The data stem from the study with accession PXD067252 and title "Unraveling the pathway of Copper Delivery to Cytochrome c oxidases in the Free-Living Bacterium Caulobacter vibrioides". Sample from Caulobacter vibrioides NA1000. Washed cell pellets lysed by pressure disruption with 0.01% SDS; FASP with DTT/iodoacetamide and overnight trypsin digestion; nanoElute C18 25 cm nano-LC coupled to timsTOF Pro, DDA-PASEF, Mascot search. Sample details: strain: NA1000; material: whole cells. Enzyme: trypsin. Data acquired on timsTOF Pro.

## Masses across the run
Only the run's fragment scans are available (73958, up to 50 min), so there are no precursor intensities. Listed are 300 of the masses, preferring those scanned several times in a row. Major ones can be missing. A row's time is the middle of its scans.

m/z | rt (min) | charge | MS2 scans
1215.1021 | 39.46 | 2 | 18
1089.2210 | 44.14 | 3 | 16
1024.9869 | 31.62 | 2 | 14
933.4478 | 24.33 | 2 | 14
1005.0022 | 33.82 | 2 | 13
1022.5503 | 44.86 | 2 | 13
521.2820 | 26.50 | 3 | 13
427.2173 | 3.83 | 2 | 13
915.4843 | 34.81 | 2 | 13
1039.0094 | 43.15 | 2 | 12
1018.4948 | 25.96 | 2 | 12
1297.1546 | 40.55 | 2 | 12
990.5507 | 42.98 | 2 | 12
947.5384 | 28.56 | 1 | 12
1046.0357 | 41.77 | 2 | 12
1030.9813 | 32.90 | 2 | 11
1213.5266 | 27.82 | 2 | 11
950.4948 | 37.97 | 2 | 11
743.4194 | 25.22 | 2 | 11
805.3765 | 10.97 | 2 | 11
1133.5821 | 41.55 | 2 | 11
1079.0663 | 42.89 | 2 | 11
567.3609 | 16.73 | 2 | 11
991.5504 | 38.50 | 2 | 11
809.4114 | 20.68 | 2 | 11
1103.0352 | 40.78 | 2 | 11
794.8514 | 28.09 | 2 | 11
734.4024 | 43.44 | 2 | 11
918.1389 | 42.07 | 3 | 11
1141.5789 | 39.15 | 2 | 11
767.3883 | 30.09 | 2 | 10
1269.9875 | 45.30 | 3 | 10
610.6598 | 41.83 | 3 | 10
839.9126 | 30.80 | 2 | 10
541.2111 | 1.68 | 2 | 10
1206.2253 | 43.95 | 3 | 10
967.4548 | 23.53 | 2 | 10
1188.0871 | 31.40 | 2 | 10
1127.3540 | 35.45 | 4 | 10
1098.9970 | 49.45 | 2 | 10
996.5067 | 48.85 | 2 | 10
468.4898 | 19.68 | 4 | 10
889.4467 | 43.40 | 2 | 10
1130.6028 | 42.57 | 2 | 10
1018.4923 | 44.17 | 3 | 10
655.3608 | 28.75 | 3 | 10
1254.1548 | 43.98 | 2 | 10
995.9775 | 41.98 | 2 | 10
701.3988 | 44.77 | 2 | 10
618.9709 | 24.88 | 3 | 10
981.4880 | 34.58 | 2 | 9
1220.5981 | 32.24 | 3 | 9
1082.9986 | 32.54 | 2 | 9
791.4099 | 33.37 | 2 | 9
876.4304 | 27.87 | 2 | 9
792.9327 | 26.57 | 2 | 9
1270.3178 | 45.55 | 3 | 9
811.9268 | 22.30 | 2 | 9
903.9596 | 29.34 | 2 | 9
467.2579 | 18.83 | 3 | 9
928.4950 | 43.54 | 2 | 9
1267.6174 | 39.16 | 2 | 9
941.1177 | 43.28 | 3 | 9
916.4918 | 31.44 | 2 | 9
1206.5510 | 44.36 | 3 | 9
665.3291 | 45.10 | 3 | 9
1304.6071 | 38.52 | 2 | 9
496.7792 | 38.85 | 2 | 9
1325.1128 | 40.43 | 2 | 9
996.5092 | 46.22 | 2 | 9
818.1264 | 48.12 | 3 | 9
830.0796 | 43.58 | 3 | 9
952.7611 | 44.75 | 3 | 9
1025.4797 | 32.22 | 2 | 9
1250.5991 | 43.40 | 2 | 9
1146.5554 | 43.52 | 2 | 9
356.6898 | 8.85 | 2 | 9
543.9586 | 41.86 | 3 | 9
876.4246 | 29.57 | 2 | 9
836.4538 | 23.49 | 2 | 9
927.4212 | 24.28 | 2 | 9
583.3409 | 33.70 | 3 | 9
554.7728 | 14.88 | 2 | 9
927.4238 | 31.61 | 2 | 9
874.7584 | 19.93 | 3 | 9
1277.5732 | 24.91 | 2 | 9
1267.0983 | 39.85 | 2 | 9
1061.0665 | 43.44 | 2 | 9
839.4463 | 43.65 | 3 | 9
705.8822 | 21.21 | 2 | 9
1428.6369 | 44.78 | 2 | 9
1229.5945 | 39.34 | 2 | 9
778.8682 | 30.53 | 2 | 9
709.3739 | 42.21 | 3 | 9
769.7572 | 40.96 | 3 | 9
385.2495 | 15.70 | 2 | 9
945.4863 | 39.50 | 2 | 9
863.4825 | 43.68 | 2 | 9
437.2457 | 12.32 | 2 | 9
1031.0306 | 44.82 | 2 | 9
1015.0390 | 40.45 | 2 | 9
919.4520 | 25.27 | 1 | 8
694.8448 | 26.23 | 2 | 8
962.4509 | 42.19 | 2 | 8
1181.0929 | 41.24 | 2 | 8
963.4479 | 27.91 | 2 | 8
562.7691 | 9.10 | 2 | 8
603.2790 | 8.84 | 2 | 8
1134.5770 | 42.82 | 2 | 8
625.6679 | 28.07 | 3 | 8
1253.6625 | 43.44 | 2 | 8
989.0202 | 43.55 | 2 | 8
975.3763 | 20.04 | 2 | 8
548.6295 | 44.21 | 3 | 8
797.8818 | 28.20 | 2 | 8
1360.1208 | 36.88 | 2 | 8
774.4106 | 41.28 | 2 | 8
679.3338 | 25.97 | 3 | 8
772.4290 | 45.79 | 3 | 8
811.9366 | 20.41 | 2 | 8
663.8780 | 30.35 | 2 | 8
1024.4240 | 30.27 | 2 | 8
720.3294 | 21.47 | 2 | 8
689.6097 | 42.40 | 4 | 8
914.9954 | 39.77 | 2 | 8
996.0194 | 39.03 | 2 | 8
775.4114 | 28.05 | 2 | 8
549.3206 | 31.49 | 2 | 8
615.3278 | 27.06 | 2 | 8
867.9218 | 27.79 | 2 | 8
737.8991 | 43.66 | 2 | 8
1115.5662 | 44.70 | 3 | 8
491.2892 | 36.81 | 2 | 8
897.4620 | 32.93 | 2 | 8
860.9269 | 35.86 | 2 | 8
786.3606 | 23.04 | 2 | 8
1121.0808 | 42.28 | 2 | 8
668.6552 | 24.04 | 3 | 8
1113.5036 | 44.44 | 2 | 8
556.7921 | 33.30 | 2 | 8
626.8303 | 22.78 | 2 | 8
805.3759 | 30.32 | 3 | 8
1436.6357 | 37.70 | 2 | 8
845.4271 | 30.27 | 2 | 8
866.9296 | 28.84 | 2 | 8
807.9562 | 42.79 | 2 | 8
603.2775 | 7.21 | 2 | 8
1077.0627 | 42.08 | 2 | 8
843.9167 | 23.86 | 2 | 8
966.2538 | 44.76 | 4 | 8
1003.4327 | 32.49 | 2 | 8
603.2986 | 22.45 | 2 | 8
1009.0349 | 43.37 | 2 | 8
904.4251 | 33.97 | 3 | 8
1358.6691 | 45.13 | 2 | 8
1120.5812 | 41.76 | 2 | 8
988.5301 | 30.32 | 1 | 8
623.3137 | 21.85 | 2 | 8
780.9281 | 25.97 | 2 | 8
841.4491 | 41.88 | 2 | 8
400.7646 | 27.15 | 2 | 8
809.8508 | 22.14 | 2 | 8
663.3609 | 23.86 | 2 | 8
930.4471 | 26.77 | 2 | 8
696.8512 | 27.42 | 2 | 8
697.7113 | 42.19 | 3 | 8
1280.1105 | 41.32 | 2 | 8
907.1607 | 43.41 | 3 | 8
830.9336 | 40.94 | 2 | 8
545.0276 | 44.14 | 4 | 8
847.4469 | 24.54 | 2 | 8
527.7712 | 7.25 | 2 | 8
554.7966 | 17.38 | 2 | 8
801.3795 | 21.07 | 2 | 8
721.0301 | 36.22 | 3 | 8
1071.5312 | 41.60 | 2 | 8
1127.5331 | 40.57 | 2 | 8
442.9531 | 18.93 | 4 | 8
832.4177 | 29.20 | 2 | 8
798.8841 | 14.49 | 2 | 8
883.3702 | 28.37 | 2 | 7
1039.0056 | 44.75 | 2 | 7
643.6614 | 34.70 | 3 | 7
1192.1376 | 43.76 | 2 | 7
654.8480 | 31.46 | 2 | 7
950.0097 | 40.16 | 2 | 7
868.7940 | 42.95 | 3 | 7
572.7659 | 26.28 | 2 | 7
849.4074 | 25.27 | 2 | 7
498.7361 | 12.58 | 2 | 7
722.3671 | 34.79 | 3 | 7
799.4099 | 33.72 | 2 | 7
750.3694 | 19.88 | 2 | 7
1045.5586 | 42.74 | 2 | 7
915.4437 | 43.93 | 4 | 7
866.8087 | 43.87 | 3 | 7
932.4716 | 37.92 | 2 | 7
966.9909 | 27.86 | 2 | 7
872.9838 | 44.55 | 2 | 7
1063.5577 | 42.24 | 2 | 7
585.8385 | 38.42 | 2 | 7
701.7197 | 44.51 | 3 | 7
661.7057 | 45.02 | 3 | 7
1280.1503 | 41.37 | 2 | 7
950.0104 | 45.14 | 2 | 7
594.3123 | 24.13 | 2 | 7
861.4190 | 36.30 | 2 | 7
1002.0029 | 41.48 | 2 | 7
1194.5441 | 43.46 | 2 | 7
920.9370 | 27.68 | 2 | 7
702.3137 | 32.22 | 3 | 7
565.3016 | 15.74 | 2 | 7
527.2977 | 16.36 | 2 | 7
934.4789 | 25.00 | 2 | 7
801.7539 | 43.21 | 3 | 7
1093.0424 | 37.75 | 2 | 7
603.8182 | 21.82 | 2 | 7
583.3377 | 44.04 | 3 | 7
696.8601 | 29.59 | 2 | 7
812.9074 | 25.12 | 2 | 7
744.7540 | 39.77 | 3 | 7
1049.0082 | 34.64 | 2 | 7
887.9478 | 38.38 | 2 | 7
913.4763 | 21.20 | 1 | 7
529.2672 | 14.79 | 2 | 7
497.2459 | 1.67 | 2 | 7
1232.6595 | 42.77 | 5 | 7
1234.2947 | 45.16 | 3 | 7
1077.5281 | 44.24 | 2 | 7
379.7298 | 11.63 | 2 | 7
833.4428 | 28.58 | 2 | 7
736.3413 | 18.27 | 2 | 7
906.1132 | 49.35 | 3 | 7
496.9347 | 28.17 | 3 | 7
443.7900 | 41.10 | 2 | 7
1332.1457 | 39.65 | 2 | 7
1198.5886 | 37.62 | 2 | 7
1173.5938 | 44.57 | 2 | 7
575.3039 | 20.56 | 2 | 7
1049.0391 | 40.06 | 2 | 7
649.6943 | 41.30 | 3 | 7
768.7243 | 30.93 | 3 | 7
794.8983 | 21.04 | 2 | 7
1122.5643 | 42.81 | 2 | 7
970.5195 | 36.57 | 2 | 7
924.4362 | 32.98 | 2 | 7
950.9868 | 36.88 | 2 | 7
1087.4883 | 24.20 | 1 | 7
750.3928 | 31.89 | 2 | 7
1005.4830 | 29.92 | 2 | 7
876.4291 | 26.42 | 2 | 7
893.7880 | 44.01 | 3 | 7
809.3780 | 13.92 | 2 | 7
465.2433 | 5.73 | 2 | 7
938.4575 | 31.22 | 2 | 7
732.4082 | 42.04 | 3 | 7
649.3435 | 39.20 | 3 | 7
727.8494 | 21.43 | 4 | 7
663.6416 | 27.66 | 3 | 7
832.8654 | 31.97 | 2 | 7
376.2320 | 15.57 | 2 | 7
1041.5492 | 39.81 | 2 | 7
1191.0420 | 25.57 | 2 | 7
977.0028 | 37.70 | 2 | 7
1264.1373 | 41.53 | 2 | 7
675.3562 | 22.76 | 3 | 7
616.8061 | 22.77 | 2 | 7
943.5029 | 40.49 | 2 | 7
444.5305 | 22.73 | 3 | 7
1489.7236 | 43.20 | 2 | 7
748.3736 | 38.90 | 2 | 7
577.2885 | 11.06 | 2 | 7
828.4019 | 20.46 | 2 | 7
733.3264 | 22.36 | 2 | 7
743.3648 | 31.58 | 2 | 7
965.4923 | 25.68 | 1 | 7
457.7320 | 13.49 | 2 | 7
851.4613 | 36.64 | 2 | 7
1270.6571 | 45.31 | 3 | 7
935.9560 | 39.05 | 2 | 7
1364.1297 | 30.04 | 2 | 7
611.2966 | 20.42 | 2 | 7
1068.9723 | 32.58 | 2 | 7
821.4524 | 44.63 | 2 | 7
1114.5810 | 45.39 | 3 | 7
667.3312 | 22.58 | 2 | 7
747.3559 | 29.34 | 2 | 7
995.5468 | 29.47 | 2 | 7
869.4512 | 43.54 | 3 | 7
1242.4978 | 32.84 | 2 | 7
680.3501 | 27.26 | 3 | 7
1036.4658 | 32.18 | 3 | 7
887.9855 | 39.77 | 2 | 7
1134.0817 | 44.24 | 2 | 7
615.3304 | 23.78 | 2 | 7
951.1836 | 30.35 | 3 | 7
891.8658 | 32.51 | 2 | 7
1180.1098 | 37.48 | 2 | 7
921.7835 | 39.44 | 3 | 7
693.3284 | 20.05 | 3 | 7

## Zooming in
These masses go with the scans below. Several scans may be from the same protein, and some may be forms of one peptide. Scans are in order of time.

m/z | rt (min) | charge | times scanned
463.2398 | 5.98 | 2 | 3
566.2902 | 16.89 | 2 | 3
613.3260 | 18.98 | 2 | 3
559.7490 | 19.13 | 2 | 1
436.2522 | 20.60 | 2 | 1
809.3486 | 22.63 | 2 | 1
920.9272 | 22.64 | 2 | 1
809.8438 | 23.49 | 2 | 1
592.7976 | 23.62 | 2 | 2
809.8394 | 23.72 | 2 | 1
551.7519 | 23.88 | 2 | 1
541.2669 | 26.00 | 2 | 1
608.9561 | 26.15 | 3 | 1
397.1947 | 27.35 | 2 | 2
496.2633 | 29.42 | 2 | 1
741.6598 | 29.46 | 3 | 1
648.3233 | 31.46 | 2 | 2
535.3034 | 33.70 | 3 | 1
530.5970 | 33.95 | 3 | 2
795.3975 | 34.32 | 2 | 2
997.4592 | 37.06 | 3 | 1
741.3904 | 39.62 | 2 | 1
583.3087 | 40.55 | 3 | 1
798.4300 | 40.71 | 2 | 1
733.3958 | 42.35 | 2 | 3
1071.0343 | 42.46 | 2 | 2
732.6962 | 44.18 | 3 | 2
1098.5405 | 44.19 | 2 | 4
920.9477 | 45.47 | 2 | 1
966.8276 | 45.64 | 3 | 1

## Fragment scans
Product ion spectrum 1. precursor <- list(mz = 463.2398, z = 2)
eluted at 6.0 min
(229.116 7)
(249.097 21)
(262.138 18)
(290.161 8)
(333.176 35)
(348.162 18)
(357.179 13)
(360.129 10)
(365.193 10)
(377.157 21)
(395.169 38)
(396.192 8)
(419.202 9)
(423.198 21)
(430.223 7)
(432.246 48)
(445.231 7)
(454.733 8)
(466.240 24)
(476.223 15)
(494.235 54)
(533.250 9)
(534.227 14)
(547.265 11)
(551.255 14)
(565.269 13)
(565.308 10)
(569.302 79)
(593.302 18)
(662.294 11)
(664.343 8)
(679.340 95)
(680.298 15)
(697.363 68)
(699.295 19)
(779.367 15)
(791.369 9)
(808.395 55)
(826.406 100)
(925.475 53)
Assignment: VEQHVADK [99%]
Protein: Adenylosuccinate lyase (CCNA_02572, A0A0H3CCG5)
Annotation: y7 826.406 | y5 569.302 | y6 697.363 | y7-H2O 808.395 | b4 494.235 | prec 925.475 | y4 432.246 | EQH internal 395.169 | y3 333.176 | a4 466.240 | HVAD internal 423.198 | EQH-H2O internal 377.157 | y2 262.138 | b5 593.302 | b7 779.367 | b4-H2O 476.223 | b3 357.179 | a5 565.308 | QHV internal 365.193 | b6 664.343 | prec-NH3²⁺ 454.733 | b2 229.116

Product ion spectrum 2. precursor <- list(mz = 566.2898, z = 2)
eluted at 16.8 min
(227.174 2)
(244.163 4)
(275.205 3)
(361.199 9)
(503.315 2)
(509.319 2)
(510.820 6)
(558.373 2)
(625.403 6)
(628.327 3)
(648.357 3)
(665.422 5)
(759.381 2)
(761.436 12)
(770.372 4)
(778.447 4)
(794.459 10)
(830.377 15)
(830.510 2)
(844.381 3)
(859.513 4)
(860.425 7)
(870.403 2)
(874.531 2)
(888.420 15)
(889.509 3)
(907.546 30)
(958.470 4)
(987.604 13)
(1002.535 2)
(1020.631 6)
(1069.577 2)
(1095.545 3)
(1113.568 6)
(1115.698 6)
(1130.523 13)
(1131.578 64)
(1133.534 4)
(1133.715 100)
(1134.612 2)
Assignment: EAFRPGTEPK [90%]
Protein: Penicillin-binding protein 1A (pbpY, A0A0H3C958)
Annotation: prec 1131.578 | b8 888.420 | a8 860.425 | y2 244.163 | y6 628.327 | b8-H2O 870.403 | b7 759.381 | y9 1002.535

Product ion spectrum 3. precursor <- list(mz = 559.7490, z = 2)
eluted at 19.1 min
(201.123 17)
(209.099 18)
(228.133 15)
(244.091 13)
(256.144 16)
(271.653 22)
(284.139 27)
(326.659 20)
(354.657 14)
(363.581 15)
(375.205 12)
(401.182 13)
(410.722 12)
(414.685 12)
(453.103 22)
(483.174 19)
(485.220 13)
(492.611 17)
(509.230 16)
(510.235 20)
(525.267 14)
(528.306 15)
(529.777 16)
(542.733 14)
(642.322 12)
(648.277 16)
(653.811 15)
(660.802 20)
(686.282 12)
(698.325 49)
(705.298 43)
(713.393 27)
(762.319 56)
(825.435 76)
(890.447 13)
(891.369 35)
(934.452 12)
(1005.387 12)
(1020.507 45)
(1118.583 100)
Assignment: LNEGGYYM[Oxidation]R [99%]
Protein: Penicillin-binding protein 1A (pbpY, A0A0H3C958)
Annotation: y6 762.319 | y6-CH4SO 698.325 | y5 705.298 | y7 891.369 | y4 648.277 | b2 228.133 | y3 485.220

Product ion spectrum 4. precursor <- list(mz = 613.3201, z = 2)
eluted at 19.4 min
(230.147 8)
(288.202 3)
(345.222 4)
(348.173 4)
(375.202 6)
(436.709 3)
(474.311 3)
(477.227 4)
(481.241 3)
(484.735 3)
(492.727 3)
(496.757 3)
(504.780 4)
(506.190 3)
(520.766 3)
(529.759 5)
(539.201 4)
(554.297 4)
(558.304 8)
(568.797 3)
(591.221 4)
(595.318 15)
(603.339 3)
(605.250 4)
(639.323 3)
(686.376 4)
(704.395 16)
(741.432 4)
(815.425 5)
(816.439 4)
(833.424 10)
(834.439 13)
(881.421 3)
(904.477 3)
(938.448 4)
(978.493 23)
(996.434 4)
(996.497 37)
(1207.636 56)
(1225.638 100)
Assignment: TKYETEVSLR [90%]
Annotation: prec 1225.638 | y8 996.497 | y8-H2O 978.493 | y6 704.395 | y7 833.424 | b2 230.147 | b3-H2O 375.202 | y7-H2O 815.425 | y9-NH3²⁺ 554.297 | b8 938.448 | y6-H2O 686.376 | y5 603.339 | y2 288.202 | y4 474.311

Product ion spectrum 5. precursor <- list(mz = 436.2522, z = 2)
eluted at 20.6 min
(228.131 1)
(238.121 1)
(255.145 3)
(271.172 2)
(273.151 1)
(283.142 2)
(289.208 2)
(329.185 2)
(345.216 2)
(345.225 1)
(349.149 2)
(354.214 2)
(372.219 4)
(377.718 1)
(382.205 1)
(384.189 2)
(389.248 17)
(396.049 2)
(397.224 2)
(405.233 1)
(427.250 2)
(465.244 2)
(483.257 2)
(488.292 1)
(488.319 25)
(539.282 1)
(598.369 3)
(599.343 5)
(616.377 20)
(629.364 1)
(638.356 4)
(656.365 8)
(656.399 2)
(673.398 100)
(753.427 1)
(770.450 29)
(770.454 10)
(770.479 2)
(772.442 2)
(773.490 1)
Assignment: TPGQVTLR [99%]
Protein: 2,5-diketo-D-gluconic acid reductase (CCNA_03541, A0A0H3CDD0)
Annotation: y6 673.398 | y4 488.319 | y5 616.377 | y3 389.248 | y7 770.454 | y6-NH3 656.365 | y3-NH3 372.219 | y5-H2O 598.369 | b4 384.189 | PGQ internal 283.142 | b5 483.257 | prec-H2O²⁺ 427.250 | b5-H2O 465.244 | y2-NH3 271.172 | a3 228.131 | y7-NH3 753.427 | b3-H2O 238.121

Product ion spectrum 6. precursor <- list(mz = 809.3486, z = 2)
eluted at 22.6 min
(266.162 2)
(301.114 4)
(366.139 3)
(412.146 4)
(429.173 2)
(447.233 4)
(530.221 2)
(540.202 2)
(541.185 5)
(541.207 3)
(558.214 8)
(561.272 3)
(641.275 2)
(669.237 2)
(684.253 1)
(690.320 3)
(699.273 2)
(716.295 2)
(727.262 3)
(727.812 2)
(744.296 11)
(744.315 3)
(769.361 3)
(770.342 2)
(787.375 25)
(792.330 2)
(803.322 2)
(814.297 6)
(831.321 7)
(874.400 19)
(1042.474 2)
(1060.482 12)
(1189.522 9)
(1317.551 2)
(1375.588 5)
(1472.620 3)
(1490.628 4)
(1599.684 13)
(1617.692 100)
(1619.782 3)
Assignment: GANGEEWSPENYHK [99%]
Protein: Penicillin-binding protein 1A (pbpY, A0A0H3C958)
Annotation: prec 1617.692 | y6 787.375 | y7 874.400 | y8 1060.482 | b7 744.296 | y9 1189.522 | b6 558.214 | b8 831.321 | b8-NH3 814.297 | y11 1375.588 | b6-NH3 541.185 | NGE internal 301.114 | b5-NH3 412.146 | y3 447.233 | b7-NH3 727.262 | y5 690.320 | y12-NH3 1472.620 | y6-H2O 769.361 | y4 561.272 | b6-H2O 540.202 | b5 429.173 | a7 716.295 | y8-H2O 1042.474 | y6-NH3 770.342 | y2-H2O 266.162 | a6 530.221

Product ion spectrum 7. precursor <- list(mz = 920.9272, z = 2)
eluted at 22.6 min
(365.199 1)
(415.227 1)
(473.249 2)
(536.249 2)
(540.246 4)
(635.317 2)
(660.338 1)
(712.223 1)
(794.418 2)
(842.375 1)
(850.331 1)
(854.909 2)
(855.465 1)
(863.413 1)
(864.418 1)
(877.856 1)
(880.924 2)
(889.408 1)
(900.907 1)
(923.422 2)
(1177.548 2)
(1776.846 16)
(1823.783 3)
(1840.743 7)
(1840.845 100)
Assignment: DVSREDAYAAVQGNAM[Oxidation]K [60%]; or other [40%]
Protein: Adenylosuccinate lyase (CCNA_02572, A0A0H3CCG5), if the peptide is right
Annotation: prec 1840.845 | y5 536.249 | y16-NH3²⁺ 854.909 | b11 1177.548 | y4-CH4SO 415.227 | y16²⁺ 863.413

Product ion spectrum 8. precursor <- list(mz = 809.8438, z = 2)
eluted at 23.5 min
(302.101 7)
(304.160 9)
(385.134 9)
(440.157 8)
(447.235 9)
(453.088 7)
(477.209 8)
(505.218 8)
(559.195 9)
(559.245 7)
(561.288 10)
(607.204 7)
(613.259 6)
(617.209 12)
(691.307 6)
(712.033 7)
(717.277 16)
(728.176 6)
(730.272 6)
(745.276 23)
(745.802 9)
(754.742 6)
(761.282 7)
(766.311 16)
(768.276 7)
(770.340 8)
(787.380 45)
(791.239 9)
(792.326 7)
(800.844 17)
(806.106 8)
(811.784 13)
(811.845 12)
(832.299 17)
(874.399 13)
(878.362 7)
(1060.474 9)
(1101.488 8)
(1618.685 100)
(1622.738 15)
Against scan 6, this peptide measures about 0.99 Da heavier. Shared peaks include scan 6's y3, y6, y7 and y8. Moved by the same mass: scan 6's b6 to 559.195, b7 to 745.276, b8 to 832.299.
Assignment: GAN[Deamidated]GEEWSPENYHK [75%]; or other [25%]
Protein: Penicillin-binding protein 1A (pbpY, A0A0H3C958), if the peptide is right
Annotation: y6 787.380 | b7 745.276 | b8 832.299 | prec-H2O²⁺ 800.844 | a7 717.277 | y7 874.399 | y4 561.288 | b6 559.195 | y12²⁺ 745.802 | y8 1060.474 | y3 447.235 | y6-NH3 770.340

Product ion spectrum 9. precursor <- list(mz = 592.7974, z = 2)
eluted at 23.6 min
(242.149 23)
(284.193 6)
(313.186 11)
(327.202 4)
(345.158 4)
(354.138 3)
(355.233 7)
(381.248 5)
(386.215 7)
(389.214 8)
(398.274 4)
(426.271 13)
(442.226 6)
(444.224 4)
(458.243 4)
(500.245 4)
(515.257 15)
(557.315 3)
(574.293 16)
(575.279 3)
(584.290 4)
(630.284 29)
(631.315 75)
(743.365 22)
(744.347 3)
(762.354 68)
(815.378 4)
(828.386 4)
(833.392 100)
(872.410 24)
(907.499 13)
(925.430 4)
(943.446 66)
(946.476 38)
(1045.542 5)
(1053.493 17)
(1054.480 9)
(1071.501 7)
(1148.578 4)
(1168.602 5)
Assignment: LQAELDENRP [99%]
Protein: Heme exporter protein D (CCNA_03787, A0A0H3CE33)
Annotation: y8 943.446 | y5 630.284 | y7 872.410 | b2 242.149 | y6 743.365 | y9-H2O 1053.493 | y4 515.257 | b3 313.186 | y9-NH3 1054.480 | y9 1071.501 | y3 386.215 | b4 442.226 | y8-H2O 925.430 | prec-NH3²⁺ 584.290

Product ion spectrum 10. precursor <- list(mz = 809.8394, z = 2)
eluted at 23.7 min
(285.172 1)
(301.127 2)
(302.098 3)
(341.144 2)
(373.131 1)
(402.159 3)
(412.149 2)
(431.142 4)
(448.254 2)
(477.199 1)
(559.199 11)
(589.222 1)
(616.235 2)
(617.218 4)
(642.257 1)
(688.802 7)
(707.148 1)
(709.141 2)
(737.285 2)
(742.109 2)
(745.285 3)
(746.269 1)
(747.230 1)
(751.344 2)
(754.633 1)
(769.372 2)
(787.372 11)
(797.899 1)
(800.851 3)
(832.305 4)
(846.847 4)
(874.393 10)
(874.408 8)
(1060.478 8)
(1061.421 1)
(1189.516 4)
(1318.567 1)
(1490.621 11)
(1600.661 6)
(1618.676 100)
Relative to scan 6, this peptide measures about 0.98 Da heavier. The peaks in common include that scan's y6, y7, y8 and y9. Moved by the same mass: that scan's b6 to 559.199, b7 to 745.285, b8 to 832.305.
Assignment: GAN[Deamidated]GEEWSPENYHK [80%]; or other [20%]
Protein: Penicillin-binding protein 1A (pbpY, A0A0H3C958), if the peptide is right
Annotation: prec 1618.676 | y6 787.372 | b6 559.199 | y12 1490.621 | y7 874.408 | y8 1060.478 | y9 1189.516 | N[Deamidated]GEE internal 431.142 | b8 832.305 | b7 745.285 | prec-H2O²⁺ 800.851 | N[Deamidated]GE internal 302.098 | y6-H2O 769.372 | b5-H2O 412.149 | y12-NH3²⁺ 737.285 | PEN internal 341.144 | y10 1318.567

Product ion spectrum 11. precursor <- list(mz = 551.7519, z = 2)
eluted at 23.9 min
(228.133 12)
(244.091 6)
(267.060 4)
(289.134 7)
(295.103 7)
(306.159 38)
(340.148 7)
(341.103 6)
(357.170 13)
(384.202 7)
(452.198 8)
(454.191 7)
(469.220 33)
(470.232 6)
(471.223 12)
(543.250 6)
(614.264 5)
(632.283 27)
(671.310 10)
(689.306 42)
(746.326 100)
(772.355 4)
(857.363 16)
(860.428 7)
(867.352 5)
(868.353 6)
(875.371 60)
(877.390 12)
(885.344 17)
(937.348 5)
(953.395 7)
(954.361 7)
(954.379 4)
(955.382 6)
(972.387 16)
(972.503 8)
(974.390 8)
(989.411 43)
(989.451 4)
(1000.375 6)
Compared with scan 3, this peptide measures about 15.99 Da lighter. Shared peaks include that scan's b2. Shifted by that mass: that scan's y3 to 469.220, y4 to 632.283, y5 to 689.306, y6 to 746.326, y7 to 875.371.
Assignment: LNEGGYYMR [99%]
Protein: Penicillin-binding protein 1A (pbpY, A0A0H3C958)
Annotation: y6 746.326 | y7 875.371 | y8 989.411 | y5 689.306 | y2 306.159 | y3 469.220 | y4 632.283 | y8-NH3 972.387 | y7-H2O 857.363 | b5 471.223 | b2 228.133 | y3-NH3 452.198 | b3-NH3 340.148 | b5-NH3 454.191 | y2-NH3 289.134 | NE internal 244.091

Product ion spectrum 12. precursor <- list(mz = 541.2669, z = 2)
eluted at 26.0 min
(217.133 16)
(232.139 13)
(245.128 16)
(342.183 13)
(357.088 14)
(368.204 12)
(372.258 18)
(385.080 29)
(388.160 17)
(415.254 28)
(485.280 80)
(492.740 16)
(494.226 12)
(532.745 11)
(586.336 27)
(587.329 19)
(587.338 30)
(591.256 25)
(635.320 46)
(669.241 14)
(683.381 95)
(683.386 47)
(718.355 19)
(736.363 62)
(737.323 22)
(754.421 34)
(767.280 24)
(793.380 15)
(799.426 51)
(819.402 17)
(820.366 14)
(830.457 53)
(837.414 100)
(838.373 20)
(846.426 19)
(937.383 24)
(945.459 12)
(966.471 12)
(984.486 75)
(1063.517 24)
Assignment: PFTTSYHTK [99%]
Protein: GT1-family glycosyltransferase (CCNA_03455, A0A0H3CEZ7)
Annotation: y7 837.414 | y8 984.486 | y6 736.363 | y5 635.320 | y6-H2O 718.355 | y7-H2O 819.402 | SYH internal 388.160 | b2 245.128 | y8²⁺ 492.740 | a2 217.133 | y8-H2O 966.471

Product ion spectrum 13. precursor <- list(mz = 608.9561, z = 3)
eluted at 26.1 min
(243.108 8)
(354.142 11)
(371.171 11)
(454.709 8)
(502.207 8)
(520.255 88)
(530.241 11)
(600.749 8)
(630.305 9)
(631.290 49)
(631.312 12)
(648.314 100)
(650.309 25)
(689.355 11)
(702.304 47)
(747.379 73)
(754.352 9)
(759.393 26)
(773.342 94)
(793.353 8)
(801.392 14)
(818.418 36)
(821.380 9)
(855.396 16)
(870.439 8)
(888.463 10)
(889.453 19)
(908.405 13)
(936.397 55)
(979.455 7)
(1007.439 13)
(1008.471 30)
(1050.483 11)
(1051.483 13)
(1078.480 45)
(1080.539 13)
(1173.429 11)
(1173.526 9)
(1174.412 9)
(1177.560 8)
Assignment: DVSREDAYAAVQGNAMK [90%]
Protein: Adenylosuccinate lyase (CCNA_02572, A0A0H3CCG5)
Annotation: y6 648.314 | b7 773.342 | y5 520.255 | y7 747.379 | b8 936.397 | y6-NH3 631.290 | b6 702.304 | b10 1078.480 | y8 818.418 | y9 889.453 | y8-NH3 801.392 | b9 1007.439 | a10+i 1051.483 | a8 908.405 | a10 1050.483 | GNA internal 243.108

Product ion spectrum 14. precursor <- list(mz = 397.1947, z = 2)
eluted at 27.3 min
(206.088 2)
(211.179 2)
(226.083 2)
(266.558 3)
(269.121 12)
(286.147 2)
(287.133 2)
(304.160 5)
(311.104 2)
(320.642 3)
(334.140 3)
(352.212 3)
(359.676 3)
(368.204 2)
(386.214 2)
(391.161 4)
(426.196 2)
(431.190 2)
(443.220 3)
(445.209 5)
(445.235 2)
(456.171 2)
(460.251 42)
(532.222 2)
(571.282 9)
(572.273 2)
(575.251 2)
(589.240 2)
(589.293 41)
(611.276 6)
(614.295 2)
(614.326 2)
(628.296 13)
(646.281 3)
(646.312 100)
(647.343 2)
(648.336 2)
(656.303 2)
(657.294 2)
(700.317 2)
Assignment: FADGDIR [50%]; or other [50%]
Protein: Aldo/keto reductase (CA606_07285, A0A290MY58), if the peptide is right
Annotation: y6 646.312 | y4 460.251 | y6-H2O 628.296 | b4 391.161 | y4-NH3 443.220 | b3 334.140

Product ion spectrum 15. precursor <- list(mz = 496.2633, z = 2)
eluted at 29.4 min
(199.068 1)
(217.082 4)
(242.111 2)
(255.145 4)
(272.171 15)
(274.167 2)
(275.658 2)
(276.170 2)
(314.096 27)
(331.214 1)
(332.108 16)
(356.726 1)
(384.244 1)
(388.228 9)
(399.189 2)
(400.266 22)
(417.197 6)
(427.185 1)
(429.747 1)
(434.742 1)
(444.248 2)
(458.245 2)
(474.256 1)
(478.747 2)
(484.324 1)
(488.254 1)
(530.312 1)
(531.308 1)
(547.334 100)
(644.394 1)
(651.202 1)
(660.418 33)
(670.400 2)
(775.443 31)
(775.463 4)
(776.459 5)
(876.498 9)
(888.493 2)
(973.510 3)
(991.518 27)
Assignment: DTDIFKPR [99%]
Protein: GT1-family glycosyltransferase (CCNA_03455, A0A0H3CEZ7)
Annotation: y4 547.334 | y5 660.418 | y6 775.443 | b3-H2O 314.096 | prec 991.518 | y3 400.266 | b3 332.108 | y2 272.171 | y7 876.498 | y6²⁺ 388.228 | b2 217.082 | y2-NH3 255.145 | y4²⁺ 274.167 | FK internal 276.170 | b2-H2O 199.068 | y4-NH3 530.312 | b4-H2O 427.185 | y7-H2O²⁺ 429.747

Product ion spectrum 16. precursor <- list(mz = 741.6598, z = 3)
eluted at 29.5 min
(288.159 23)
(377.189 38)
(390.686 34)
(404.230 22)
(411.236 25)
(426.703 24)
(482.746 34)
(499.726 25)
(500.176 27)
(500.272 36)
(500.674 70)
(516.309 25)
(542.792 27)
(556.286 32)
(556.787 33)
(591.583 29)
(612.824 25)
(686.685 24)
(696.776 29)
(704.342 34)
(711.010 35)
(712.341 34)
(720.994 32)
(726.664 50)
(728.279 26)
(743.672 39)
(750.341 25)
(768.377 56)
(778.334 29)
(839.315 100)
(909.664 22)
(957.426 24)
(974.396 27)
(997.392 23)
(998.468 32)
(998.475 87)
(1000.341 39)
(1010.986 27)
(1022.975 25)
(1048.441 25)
Assignment: KEADGHAAAFLIC[Carbamidomethyl]DC[Carbamidomethyl]C[Carbamidomethyl]GATR [90%]
Protein: Zinc uptake regulation protein (CCNA_00362, A0A0H3C4D3)
Annotation: y7 839.315 | b8²⁺ 390.686 | b11²⁺+i 556.787 | b10 998.468 | b11²⁺ 556.286 | y8²⁺ 500.176 | b18²⁺ 974.396 | b12²⁺ 612.824 | b14²⁺ 750.341 | y4 404.230

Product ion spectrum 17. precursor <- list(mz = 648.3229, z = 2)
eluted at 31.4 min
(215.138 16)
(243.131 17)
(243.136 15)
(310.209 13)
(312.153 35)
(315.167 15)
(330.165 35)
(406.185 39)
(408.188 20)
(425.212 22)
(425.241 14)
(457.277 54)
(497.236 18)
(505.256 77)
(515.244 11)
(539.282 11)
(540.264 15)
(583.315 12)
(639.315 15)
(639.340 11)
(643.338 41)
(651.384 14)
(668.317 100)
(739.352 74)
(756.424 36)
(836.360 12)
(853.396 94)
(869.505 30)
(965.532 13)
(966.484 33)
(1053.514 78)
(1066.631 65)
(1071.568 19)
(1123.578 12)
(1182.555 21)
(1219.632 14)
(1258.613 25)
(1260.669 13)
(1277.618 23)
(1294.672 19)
Assignment: IESLNAYVAC[Carbamidomethyl]R [99%]
Protein: Zinc uptake regulation protein (CCNA_00362, A0A0H3C4D3)
Annotation: y5 668.317 | y7 853.396 | y9 1053.514 | y4 505.256 | y6 739.352 | y3 406.185 | b3-H2O 312.153 | b3 330.165 | y8 966.484 | y10 1182.555 | a2 215.138 | SLN internal 315.167 | b5-NH3 540.264 | b2 243.136 | prec-H2O²⁺ 639.315 | b4-H2O 425.241 | y7-NH3 836.360 | b5-H2O 539.282
Probably mixed in: NNPVLIGEPGVGK, 2+, precursor 647.36. Ions: b4 425.212 | y5 457.277 | y7 643.338 | b6 651.384 | y8 756.424 | y9 869.505

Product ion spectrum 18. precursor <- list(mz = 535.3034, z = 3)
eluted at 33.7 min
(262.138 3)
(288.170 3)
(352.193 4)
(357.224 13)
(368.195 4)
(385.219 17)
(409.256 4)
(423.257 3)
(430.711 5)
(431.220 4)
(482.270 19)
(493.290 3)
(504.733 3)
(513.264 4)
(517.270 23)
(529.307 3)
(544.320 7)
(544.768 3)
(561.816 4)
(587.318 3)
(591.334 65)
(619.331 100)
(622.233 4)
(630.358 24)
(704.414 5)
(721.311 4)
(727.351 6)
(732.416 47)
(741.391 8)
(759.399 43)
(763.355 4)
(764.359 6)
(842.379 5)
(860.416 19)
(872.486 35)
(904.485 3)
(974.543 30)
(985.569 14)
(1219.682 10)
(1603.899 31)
Assignment: RVEPHLIELVQDR [99%]
Protein: Penicillin-binding protein 1A (pbpY, A0A0H3C958)
Annotation: b5 619.331 | a5 591.334 | b6 732.416 | y6 759.399 | y7 872.486 | prec 1603.899 | b8 974.543 | y5 630.358 | y4 517.270 | b4 482.270 | b3 385.219 | y8 985.569 | a3 357.224 | y10 1219.682 | y6-H2O 741.391 | b9²⁺ 544.320 | b3-NH3 368.195 | y9²⁺ 561.816 | b7²⁺ 423.257 | y8²⁺ 493.290

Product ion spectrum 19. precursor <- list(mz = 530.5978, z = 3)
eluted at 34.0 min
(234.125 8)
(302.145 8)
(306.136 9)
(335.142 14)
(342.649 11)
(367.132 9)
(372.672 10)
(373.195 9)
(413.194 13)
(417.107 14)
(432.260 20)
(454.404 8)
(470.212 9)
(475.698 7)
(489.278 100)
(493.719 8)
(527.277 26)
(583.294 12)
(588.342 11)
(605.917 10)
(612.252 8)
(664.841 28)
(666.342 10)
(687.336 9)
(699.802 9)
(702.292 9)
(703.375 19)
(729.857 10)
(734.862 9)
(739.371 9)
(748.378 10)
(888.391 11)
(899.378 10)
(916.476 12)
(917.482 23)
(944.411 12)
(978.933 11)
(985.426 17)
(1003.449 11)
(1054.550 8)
Assignment: NFFQHGGVDVGGLSR [99%]
Protein: Penicillin-binding protein 1A (pbpY, A0A0H3C958)
Annotation: y5 489.278 | y13²⁺ 664.841 | y11²⁺ 527.277 | y4 432.260 | y7 703.375 | b9-NH3 985.426 | FQH internal 413.194 | y10 916.476 | y6 588.342 | y14-NH3²⁺ 729.857 | FQHG internal 470.212 | a2 234.125

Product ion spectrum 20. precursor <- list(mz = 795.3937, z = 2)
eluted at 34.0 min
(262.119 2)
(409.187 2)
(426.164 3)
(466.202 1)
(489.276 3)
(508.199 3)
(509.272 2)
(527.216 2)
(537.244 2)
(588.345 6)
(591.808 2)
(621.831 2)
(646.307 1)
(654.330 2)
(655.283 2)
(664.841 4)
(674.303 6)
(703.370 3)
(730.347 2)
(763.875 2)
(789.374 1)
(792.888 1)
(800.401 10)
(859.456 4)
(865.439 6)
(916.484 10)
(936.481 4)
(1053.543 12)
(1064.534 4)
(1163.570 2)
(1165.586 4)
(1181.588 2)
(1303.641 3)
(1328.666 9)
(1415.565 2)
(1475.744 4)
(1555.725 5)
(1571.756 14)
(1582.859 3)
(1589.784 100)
Same neutral mass as scan 19, at another charge and at about the same time. Shared peaks include that scan's y5, y6, y7, y10 and y13²⁺.
Assignment: NFFQHGGVDVGGLSR [99%]
Protein: Penicillin-binding protein 1A (pbpY, A0A0H3C958)
Annotation: prec 1589.784 | y11 1053.543 | y10 916.484 | y13 1328.666 | b5 674.303 | y6 588.345 | y13²⁺ 664.841 | y9 859.456 | y14 1475.744 | y7 703.370 | y5 489.276 | y12 1181.588 | b3 409.187 | b2 262.119 | b4 537.244 | a5 646.307
Probably mixed in: YDFTQAQIDAYGAK, 2+, precursor 795.87. Ions: b3 426.164 | y5 509.272 | b4 527.216 | y8 865.439 | y9 936.481 | y10 1064.534 | y11 1165.586

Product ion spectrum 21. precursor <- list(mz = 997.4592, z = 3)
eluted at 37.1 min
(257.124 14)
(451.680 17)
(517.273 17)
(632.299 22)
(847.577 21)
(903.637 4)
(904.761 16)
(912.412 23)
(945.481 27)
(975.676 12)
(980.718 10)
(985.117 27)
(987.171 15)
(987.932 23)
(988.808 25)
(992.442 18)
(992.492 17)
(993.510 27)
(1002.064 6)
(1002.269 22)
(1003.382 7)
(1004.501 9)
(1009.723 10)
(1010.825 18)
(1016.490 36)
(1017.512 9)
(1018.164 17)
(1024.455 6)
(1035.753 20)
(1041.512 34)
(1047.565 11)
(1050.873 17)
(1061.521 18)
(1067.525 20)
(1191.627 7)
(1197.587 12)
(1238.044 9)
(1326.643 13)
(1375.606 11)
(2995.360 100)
Assignment: ANAPSC[Carbamidomethyl]GHDHHNHGVAGAALAAELDAAEAR [60%]; or other [40%]
Protein: Zinc uptake regulation protein (CCNA_00362, A0A0H3C4D3), if the peptide is right
Annotation: y10 1016.490 | y9 945.481 | b20²⁺ 987.932 | y6 632.299 | y5 517.273 | b3 257.124

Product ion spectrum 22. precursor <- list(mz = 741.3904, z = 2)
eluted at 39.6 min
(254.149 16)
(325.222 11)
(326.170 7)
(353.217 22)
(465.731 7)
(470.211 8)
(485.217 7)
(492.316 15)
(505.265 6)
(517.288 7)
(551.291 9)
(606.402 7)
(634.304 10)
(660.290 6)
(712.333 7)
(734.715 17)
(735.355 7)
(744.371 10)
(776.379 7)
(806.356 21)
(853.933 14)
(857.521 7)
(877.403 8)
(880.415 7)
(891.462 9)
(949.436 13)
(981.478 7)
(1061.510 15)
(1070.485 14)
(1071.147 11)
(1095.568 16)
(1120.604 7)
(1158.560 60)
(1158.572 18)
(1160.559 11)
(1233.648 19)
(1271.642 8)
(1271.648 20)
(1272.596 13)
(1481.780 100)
Assignment: LPLPLAAGYTYM[Oxidation]R [99%]
Protein: GT1-family glycosyltransferase (CCNA_03455, A0A0H3CEZ7)
Annotation: prec 1481.780 | y10 1158.560 | PLAA internal 353.217 | y6 806.356 | y11 1271.648 | PLPLA internal 492.316 | y9 1061.510 | y7 877.403 | y3 485.217

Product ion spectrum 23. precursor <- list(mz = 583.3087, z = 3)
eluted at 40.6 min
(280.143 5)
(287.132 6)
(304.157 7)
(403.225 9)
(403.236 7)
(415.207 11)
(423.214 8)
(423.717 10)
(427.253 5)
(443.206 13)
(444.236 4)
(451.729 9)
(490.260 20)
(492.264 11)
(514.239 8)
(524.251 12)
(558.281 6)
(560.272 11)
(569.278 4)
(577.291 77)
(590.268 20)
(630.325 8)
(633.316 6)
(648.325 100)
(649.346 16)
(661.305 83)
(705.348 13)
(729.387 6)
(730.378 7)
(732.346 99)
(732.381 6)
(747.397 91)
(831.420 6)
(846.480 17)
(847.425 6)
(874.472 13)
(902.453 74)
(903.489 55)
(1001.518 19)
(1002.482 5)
Assignment: HAAYFAALGVVASSVER [99%]
Protein: Adenylosuccinate lyase (CCNA_02572, A0A0H3CCG5)
Annotation: y6 648.325 | b7 732.346 | y7 747.397 | b6 661.305 | y5 577.291 | b9 902.453 | y9 903.489 | b5 590.268 | y4 490.260 | b10 1001.518 | y8 846.480 | b4 443.206 | a4 415.207 | y5-NH3 560.272 | b10-H2O²⁺ 492.264 | b9²⁺ 451.729 | y3 403.225 | y6-H2O 630.325 | b8²⁺ 423.214 | FAAL internal 403.236 | y2 304.157 | y7-NH3 730.378 | y2-NH3 287.132 | y7-H2O 729.387 | a6 633.316 | b3 280.143

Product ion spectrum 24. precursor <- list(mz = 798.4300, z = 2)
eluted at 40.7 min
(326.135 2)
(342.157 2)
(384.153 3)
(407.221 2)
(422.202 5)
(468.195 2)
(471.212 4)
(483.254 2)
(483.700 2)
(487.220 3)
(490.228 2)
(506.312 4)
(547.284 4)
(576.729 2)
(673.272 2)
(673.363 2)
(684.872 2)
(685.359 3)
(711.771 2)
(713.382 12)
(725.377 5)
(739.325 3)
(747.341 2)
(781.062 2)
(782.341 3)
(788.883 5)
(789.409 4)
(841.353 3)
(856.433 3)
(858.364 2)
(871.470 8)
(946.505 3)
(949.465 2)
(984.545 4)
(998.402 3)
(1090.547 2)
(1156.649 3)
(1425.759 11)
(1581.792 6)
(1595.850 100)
Assignment: GIGPDATIHLDFALR [90%]
Protein: Adenylosuccinate lyase (CCNA_02572, A0A0H3CCG5)
Annotation: prec 1595.850 | y13²⁺ 713.382 | y13 1425.759 | y7 871.470 | b8 725.377 | b5-H2O 422.202 | y8 984.545 | y4 506.312 | y10 1156.649 | y12²⁺ 684.872 | b11 1090.547

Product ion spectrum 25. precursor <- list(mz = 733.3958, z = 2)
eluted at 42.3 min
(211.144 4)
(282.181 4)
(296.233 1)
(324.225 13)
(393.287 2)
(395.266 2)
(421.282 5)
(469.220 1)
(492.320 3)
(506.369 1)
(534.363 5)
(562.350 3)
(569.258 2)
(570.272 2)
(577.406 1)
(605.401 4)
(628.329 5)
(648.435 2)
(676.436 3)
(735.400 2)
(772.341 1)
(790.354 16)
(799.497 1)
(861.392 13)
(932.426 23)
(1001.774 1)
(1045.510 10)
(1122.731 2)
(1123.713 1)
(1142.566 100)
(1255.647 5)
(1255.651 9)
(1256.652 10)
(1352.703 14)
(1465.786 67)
Against scan 22, this peptide measures about 15.99 Da lighter. Shifted by that mass: scan 22's y3 to 469.220, y6 to 790.354, y9 to 1045.510, y10 to 1142.566, y11 to 1255.651.
Assignment: LPLPLAAGYTYMR [99%]
Protein: GT1-family glycosyltransferase (CCNA_03455, A0A0H3CEZ7)
Annotation: y10 1142.566 | prec 1465.786 | y8 932.426 | y6 790.354 | y12 1352.703 | y7 861.392 | b3 324.225 | y11+i 1256.652 | y9 1045.510 | y11 1255.651 | b4 421.282 | y11²⁺ 628.329 | b5 534.363 | PLA internal 282.181 | b6 605.401 | b2 211.144 | PLPLA internal 492.320 | b7 676.436 | LPLA internal 395.266 | y4 570.272 | a4 393.287 | a5 506.369 | a3 296.233 | y6-H2O 772.341 | a6 577.406 | y3 469.220

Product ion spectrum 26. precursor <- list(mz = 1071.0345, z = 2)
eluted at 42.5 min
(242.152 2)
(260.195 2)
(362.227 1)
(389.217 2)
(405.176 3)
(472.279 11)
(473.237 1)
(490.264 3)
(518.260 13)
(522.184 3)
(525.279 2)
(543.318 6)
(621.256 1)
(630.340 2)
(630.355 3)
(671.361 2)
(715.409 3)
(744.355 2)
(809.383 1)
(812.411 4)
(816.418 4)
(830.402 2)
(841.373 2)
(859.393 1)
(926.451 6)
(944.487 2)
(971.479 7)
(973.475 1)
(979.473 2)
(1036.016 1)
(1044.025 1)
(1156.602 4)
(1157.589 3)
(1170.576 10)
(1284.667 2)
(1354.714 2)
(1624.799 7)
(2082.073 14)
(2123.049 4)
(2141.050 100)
Assignment: ALGFEPENLPEQWSAPDLK [99%]
Protein: Glutamate synthase (NADPH) small chain GltD (gltD, A0A0H3CCY2)
Annotation: prec 2141.050 | b5 518.260 | y4 472.279 | y10 1170.576 | b9 971.479 | y5 543.318 | y14²⁺ 812.411 | y7 816.418 | a5 490.264 | b7 744.355 | y8 944.487 | y2 260.195 | b3 242.152 | b4 389.217 | b8-NH3 841.373 | y6 630.340

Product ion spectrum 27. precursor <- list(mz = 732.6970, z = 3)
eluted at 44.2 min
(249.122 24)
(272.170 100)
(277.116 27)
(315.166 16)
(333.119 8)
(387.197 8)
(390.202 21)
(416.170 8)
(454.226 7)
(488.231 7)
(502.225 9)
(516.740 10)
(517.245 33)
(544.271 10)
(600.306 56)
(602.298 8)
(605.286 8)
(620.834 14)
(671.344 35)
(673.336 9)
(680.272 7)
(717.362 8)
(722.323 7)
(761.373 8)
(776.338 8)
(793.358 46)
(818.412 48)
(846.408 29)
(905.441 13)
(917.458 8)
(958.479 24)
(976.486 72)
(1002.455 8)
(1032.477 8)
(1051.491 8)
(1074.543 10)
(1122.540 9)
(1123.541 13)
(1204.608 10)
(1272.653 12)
Assignment: FEIATC[Carbamidomethyl]AISGAVGTFANVDPR [99%]
Protein: Adenylosuccinate lyase (CCNA_02572, A0A0H3CCG5)
Annotation: y2 272.170 | y9 976.486 | y5 600.306 | y7 818.412 | b7 793.358 | y6 671.344 | b2 277.116 | a2 249.122 | y9-H2O 958.479 | b3 390.202 | SGAV internal 315.166 | b5-H2O 544.271 | y3 387.197 | b10-H2O 1032.477 | y12²⁺ 602.298 | ATC[Carbamidomethyl] internal 333.119 | b6 722.323

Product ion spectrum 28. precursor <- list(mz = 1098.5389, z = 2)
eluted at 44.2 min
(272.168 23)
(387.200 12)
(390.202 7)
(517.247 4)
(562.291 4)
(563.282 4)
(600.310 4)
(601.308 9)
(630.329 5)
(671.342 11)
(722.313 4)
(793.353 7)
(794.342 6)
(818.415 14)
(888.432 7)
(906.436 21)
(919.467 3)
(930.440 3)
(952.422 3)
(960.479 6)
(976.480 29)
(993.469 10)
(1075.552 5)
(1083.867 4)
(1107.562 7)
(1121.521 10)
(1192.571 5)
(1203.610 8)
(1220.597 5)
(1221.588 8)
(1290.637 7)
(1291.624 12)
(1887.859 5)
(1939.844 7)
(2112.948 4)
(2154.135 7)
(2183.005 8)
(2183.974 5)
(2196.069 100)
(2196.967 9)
The same neutral mass as scan 27, in a different charge state and at about the same time. Shared peaks include scan 27's b6, b7, y2, y3, y5, y6, y7 and y9.
Assignment: FEIATC[Carbamidomethyl]AISGAVGTFANVDPR [99%]
Protein: Adenylosuccinate lyase (CCNA_02572, A0A0H3CCG5)
Annotation: prec 2196.069 | y9 976.480 | y2 272.168 | b8 906.436 | y7 818.415 | y3 387.200 | y6 671.342 | b9 993.469 | b11 1121.521 | y12 1203.610 | b7 793.353 | b8-H2O 888.432 | y13 1290.637 | b3 390.202 | y19²⁺ 960.479 | y10 1075.552 | b12 1220.597 | b5 562.291 | b6 722.313 | y5 600.310 | y8 919.467

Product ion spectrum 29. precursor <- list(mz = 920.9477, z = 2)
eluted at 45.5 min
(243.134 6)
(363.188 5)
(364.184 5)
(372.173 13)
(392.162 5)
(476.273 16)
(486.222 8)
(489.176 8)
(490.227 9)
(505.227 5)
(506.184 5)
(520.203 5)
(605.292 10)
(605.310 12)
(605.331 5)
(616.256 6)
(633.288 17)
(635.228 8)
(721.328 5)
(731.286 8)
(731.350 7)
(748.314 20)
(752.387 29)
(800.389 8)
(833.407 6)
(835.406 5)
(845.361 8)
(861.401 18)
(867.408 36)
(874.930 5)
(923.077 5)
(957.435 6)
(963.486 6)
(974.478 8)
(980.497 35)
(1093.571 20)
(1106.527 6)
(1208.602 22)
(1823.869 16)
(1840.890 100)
Assignment: IEENFDILDFELSEK [99%]
Protein: 2,5-diketo-D-gluconic acid reductase (CCNA_03541, A0A0H3CDD0)
Annotation: prec 1840.890 | y7 867.408 | y8 980.497 | y6 752.387 | y10 1208.602 | b6 748.314 | y9 1093.571 | b7 861.401 | b5 633.288 | y4 476.273 | b3 372.173 | y5 605.310 | a5 605.292 | NFDI internal 490.227 | b4 486.222 | b8 974.478 | b6-NH3 731.286 | a7 833.407 | b2 243.134 | b5-NH3 616.256 | y3 363.188 | LDFE internal 505.227 | ENFD internal 506.184 | EENF internal 520.203

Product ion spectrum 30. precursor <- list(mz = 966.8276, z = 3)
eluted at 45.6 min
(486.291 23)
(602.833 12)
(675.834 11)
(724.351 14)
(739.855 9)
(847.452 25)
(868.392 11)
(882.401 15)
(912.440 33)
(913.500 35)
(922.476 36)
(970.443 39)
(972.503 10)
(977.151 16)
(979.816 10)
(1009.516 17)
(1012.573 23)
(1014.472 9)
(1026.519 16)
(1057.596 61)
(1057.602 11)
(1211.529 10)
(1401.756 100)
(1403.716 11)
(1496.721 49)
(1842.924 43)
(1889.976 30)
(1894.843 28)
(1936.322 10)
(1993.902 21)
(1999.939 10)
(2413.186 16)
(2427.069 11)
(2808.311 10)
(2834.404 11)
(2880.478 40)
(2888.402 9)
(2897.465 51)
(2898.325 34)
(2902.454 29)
Assignment: AMGHIVDVVSPDQFPTFPLPTYPEIK [90%]
Protein: GT1-family glycosyltransferase (CCNA_03455, A0A0H3CEZ7)
Annotation: y9 1057.596 | b14 1496.721 | b9 922.476 | b17-H2O²⁺ 912.440 | y16 1889.976 | y7 847.452 | y4 486.291 | b10 1009.516 | b22 2413.186 | b19²⁺ 1026.519 | b7 724.351 | y10²⁺ 602.833 | b14-H2O²⁺ 739.855

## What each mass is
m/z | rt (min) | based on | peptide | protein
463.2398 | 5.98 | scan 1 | VEQHVADK | Adenylosuccinate lyase (A0A0H3CCG5)
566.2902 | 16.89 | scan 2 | EAFRPGTEPK | pbpY
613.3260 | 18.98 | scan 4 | TKYETEVSLR | -
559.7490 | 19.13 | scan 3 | LNEGGYYM[Oxidation]R | pbpY
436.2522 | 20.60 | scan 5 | TPGQVTLR | 2,5-diketo-D-gluconic acid reductase (A0A0H3CDD0)
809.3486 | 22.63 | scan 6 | GANGEEWSPENYHK | pbpY
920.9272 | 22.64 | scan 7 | DVSREDAYAAVQGNAM[Oxidation]K (uncertain) | Adenylosuccinate lyase (A0A0H3CCG5), if the peptide is right
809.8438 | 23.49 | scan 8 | GAN[Deamidated]GEEWSPENYHK (uncertain) | pbpY, if the peptide is right
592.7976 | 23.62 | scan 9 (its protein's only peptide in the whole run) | LQAELDENRP | Heme exporter protein D (A0A0H3CE33) (rests on one peptide)
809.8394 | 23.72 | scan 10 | GAN[Deamidated]GEEWSPENYHK (uncertain) | pbpY, if the peptide is right
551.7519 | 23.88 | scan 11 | LNEGGYYMR | pbpY
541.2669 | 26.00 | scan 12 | PFTTSYHTK | GT1-family glycosyltransferase (A0A0H3CEZ7)
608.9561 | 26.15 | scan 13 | DVSREDAYAAVQGNAMK | Adenylosuccinate lyase (A0A0H3CCG5)
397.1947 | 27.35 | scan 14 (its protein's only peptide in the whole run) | FADGDIR (uncertain) | Aldo/keto reductase (A0A290MY58), if the peptide is right (rests on one peptide)
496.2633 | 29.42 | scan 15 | DTDIFKPR | GT1-family glycosyltransferase (A0A0H3CEZ7)
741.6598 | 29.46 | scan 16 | KEADGHAAAFLIC[Carbamidomethyl]DC[Carbamidomethyl]C[Carbamidomethyl]GATR | Zinc uptake regulation protein (A0A0H3C4D3)
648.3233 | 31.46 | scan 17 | IESLNAYVAC[Carbamidomethyl]R | Zinc uptake regulation protein (A0A0H3C4D3)
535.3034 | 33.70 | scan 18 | RVEPHLIELVQDR | pbpY
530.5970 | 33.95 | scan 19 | NFFQHGGVDVGGLSR | pbpY
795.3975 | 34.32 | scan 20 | NFFQHGGVDVGGLSR | pbpY
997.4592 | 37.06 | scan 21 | ANAPSC[Carbamidomethyl]GHDHHNHGVAGAALAAELDAAEAR (uncertain) | Zinc uptake regulation protein (A0A0H3C4D3), if the peptide is right
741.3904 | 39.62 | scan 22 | LPLPLAAGYTYM[Oxidation]R | GT1-family glycosyltransferase (A0A0H3CEZ7)
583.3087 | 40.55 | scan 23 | HAAYFAALGVVASSVER | Adenylosuccinate lyase (A0A0H3CCG5)
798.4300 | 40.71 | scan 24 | GIGPDATIHLDFALR | Adenylosuccinate lyase (A0A0H3CCG5)
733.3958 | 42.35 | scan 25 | LPLPLAAGYTYMR | GT1-family glycosyltransferase (A0A0H3CEZ7)
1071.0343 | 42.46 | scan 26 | ALGFEPENLPEQWSAPDLK | gltD
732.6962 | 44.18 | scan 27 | FEIATC[Carbamidomethyl]AISGAVGTFANVDPR | Adenylosuccinate lyase (A0A0H3CCG5)
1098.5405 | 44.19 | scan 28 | FEIATC[Carbamidomethyl]AISGAVGTFANVDPR | Adenylosuccinate lyase (A0A0H3CCG5)
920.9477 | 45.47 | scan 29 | IEENFDILDFELSEK | 2,5-diketo-D-gluconic acid reductase (A0A0H3CDD0)
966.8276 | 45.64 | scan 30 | AMGHIVDVVSPDQFPTFPLPTYPEIK | GT1-family glycosyltransferase (A0A0H3CEZ7)

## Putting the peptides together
- Scans 1, 13, 23, 24, 27 and 28: 5 peptides of Adenylosuccinate lyase (CCNA_02572, A0A0H3CCG5). These scans cover residues 176-204, 222-238, 314-328 and 368-384 of its 436 residues. Scan 7 may belong here too.
- Scans 2, 3, 6, 11, 18, 19 and 20: 5 peptides of Penicillin-binding protein 1A (pbpY, A0A0H3C958). These scans cover residues 95-109, 290-298, 487-500, 576-588 and 737-746 of its 789 residues. Scans 8 and 10 may belong here too.
- Scans 5 and 29: 2 peptides of 2,5-diketo-D-gluconic acid reductase (CCNA_03541, A0A0H3CDD0). These scans cover residues 211-218 and 237-251 of its 279 residues.
- Scans 12, 15, 22, 25 and 30: 4 peptides of GT1-family glycosyltransferase (CCNA_03455, A0A0H3CEZ7). These scans cover residues 30-55, 98-106, 115-127 and 163-170 of its 363 residues.
- Scans 16 and 17: 2 peptides of Zinc uptake regulation protein (CCNA_00362, A0A0H3C4D3). These scans cover residues 94-124 of its 161 residues. Scan 21 may belong here too.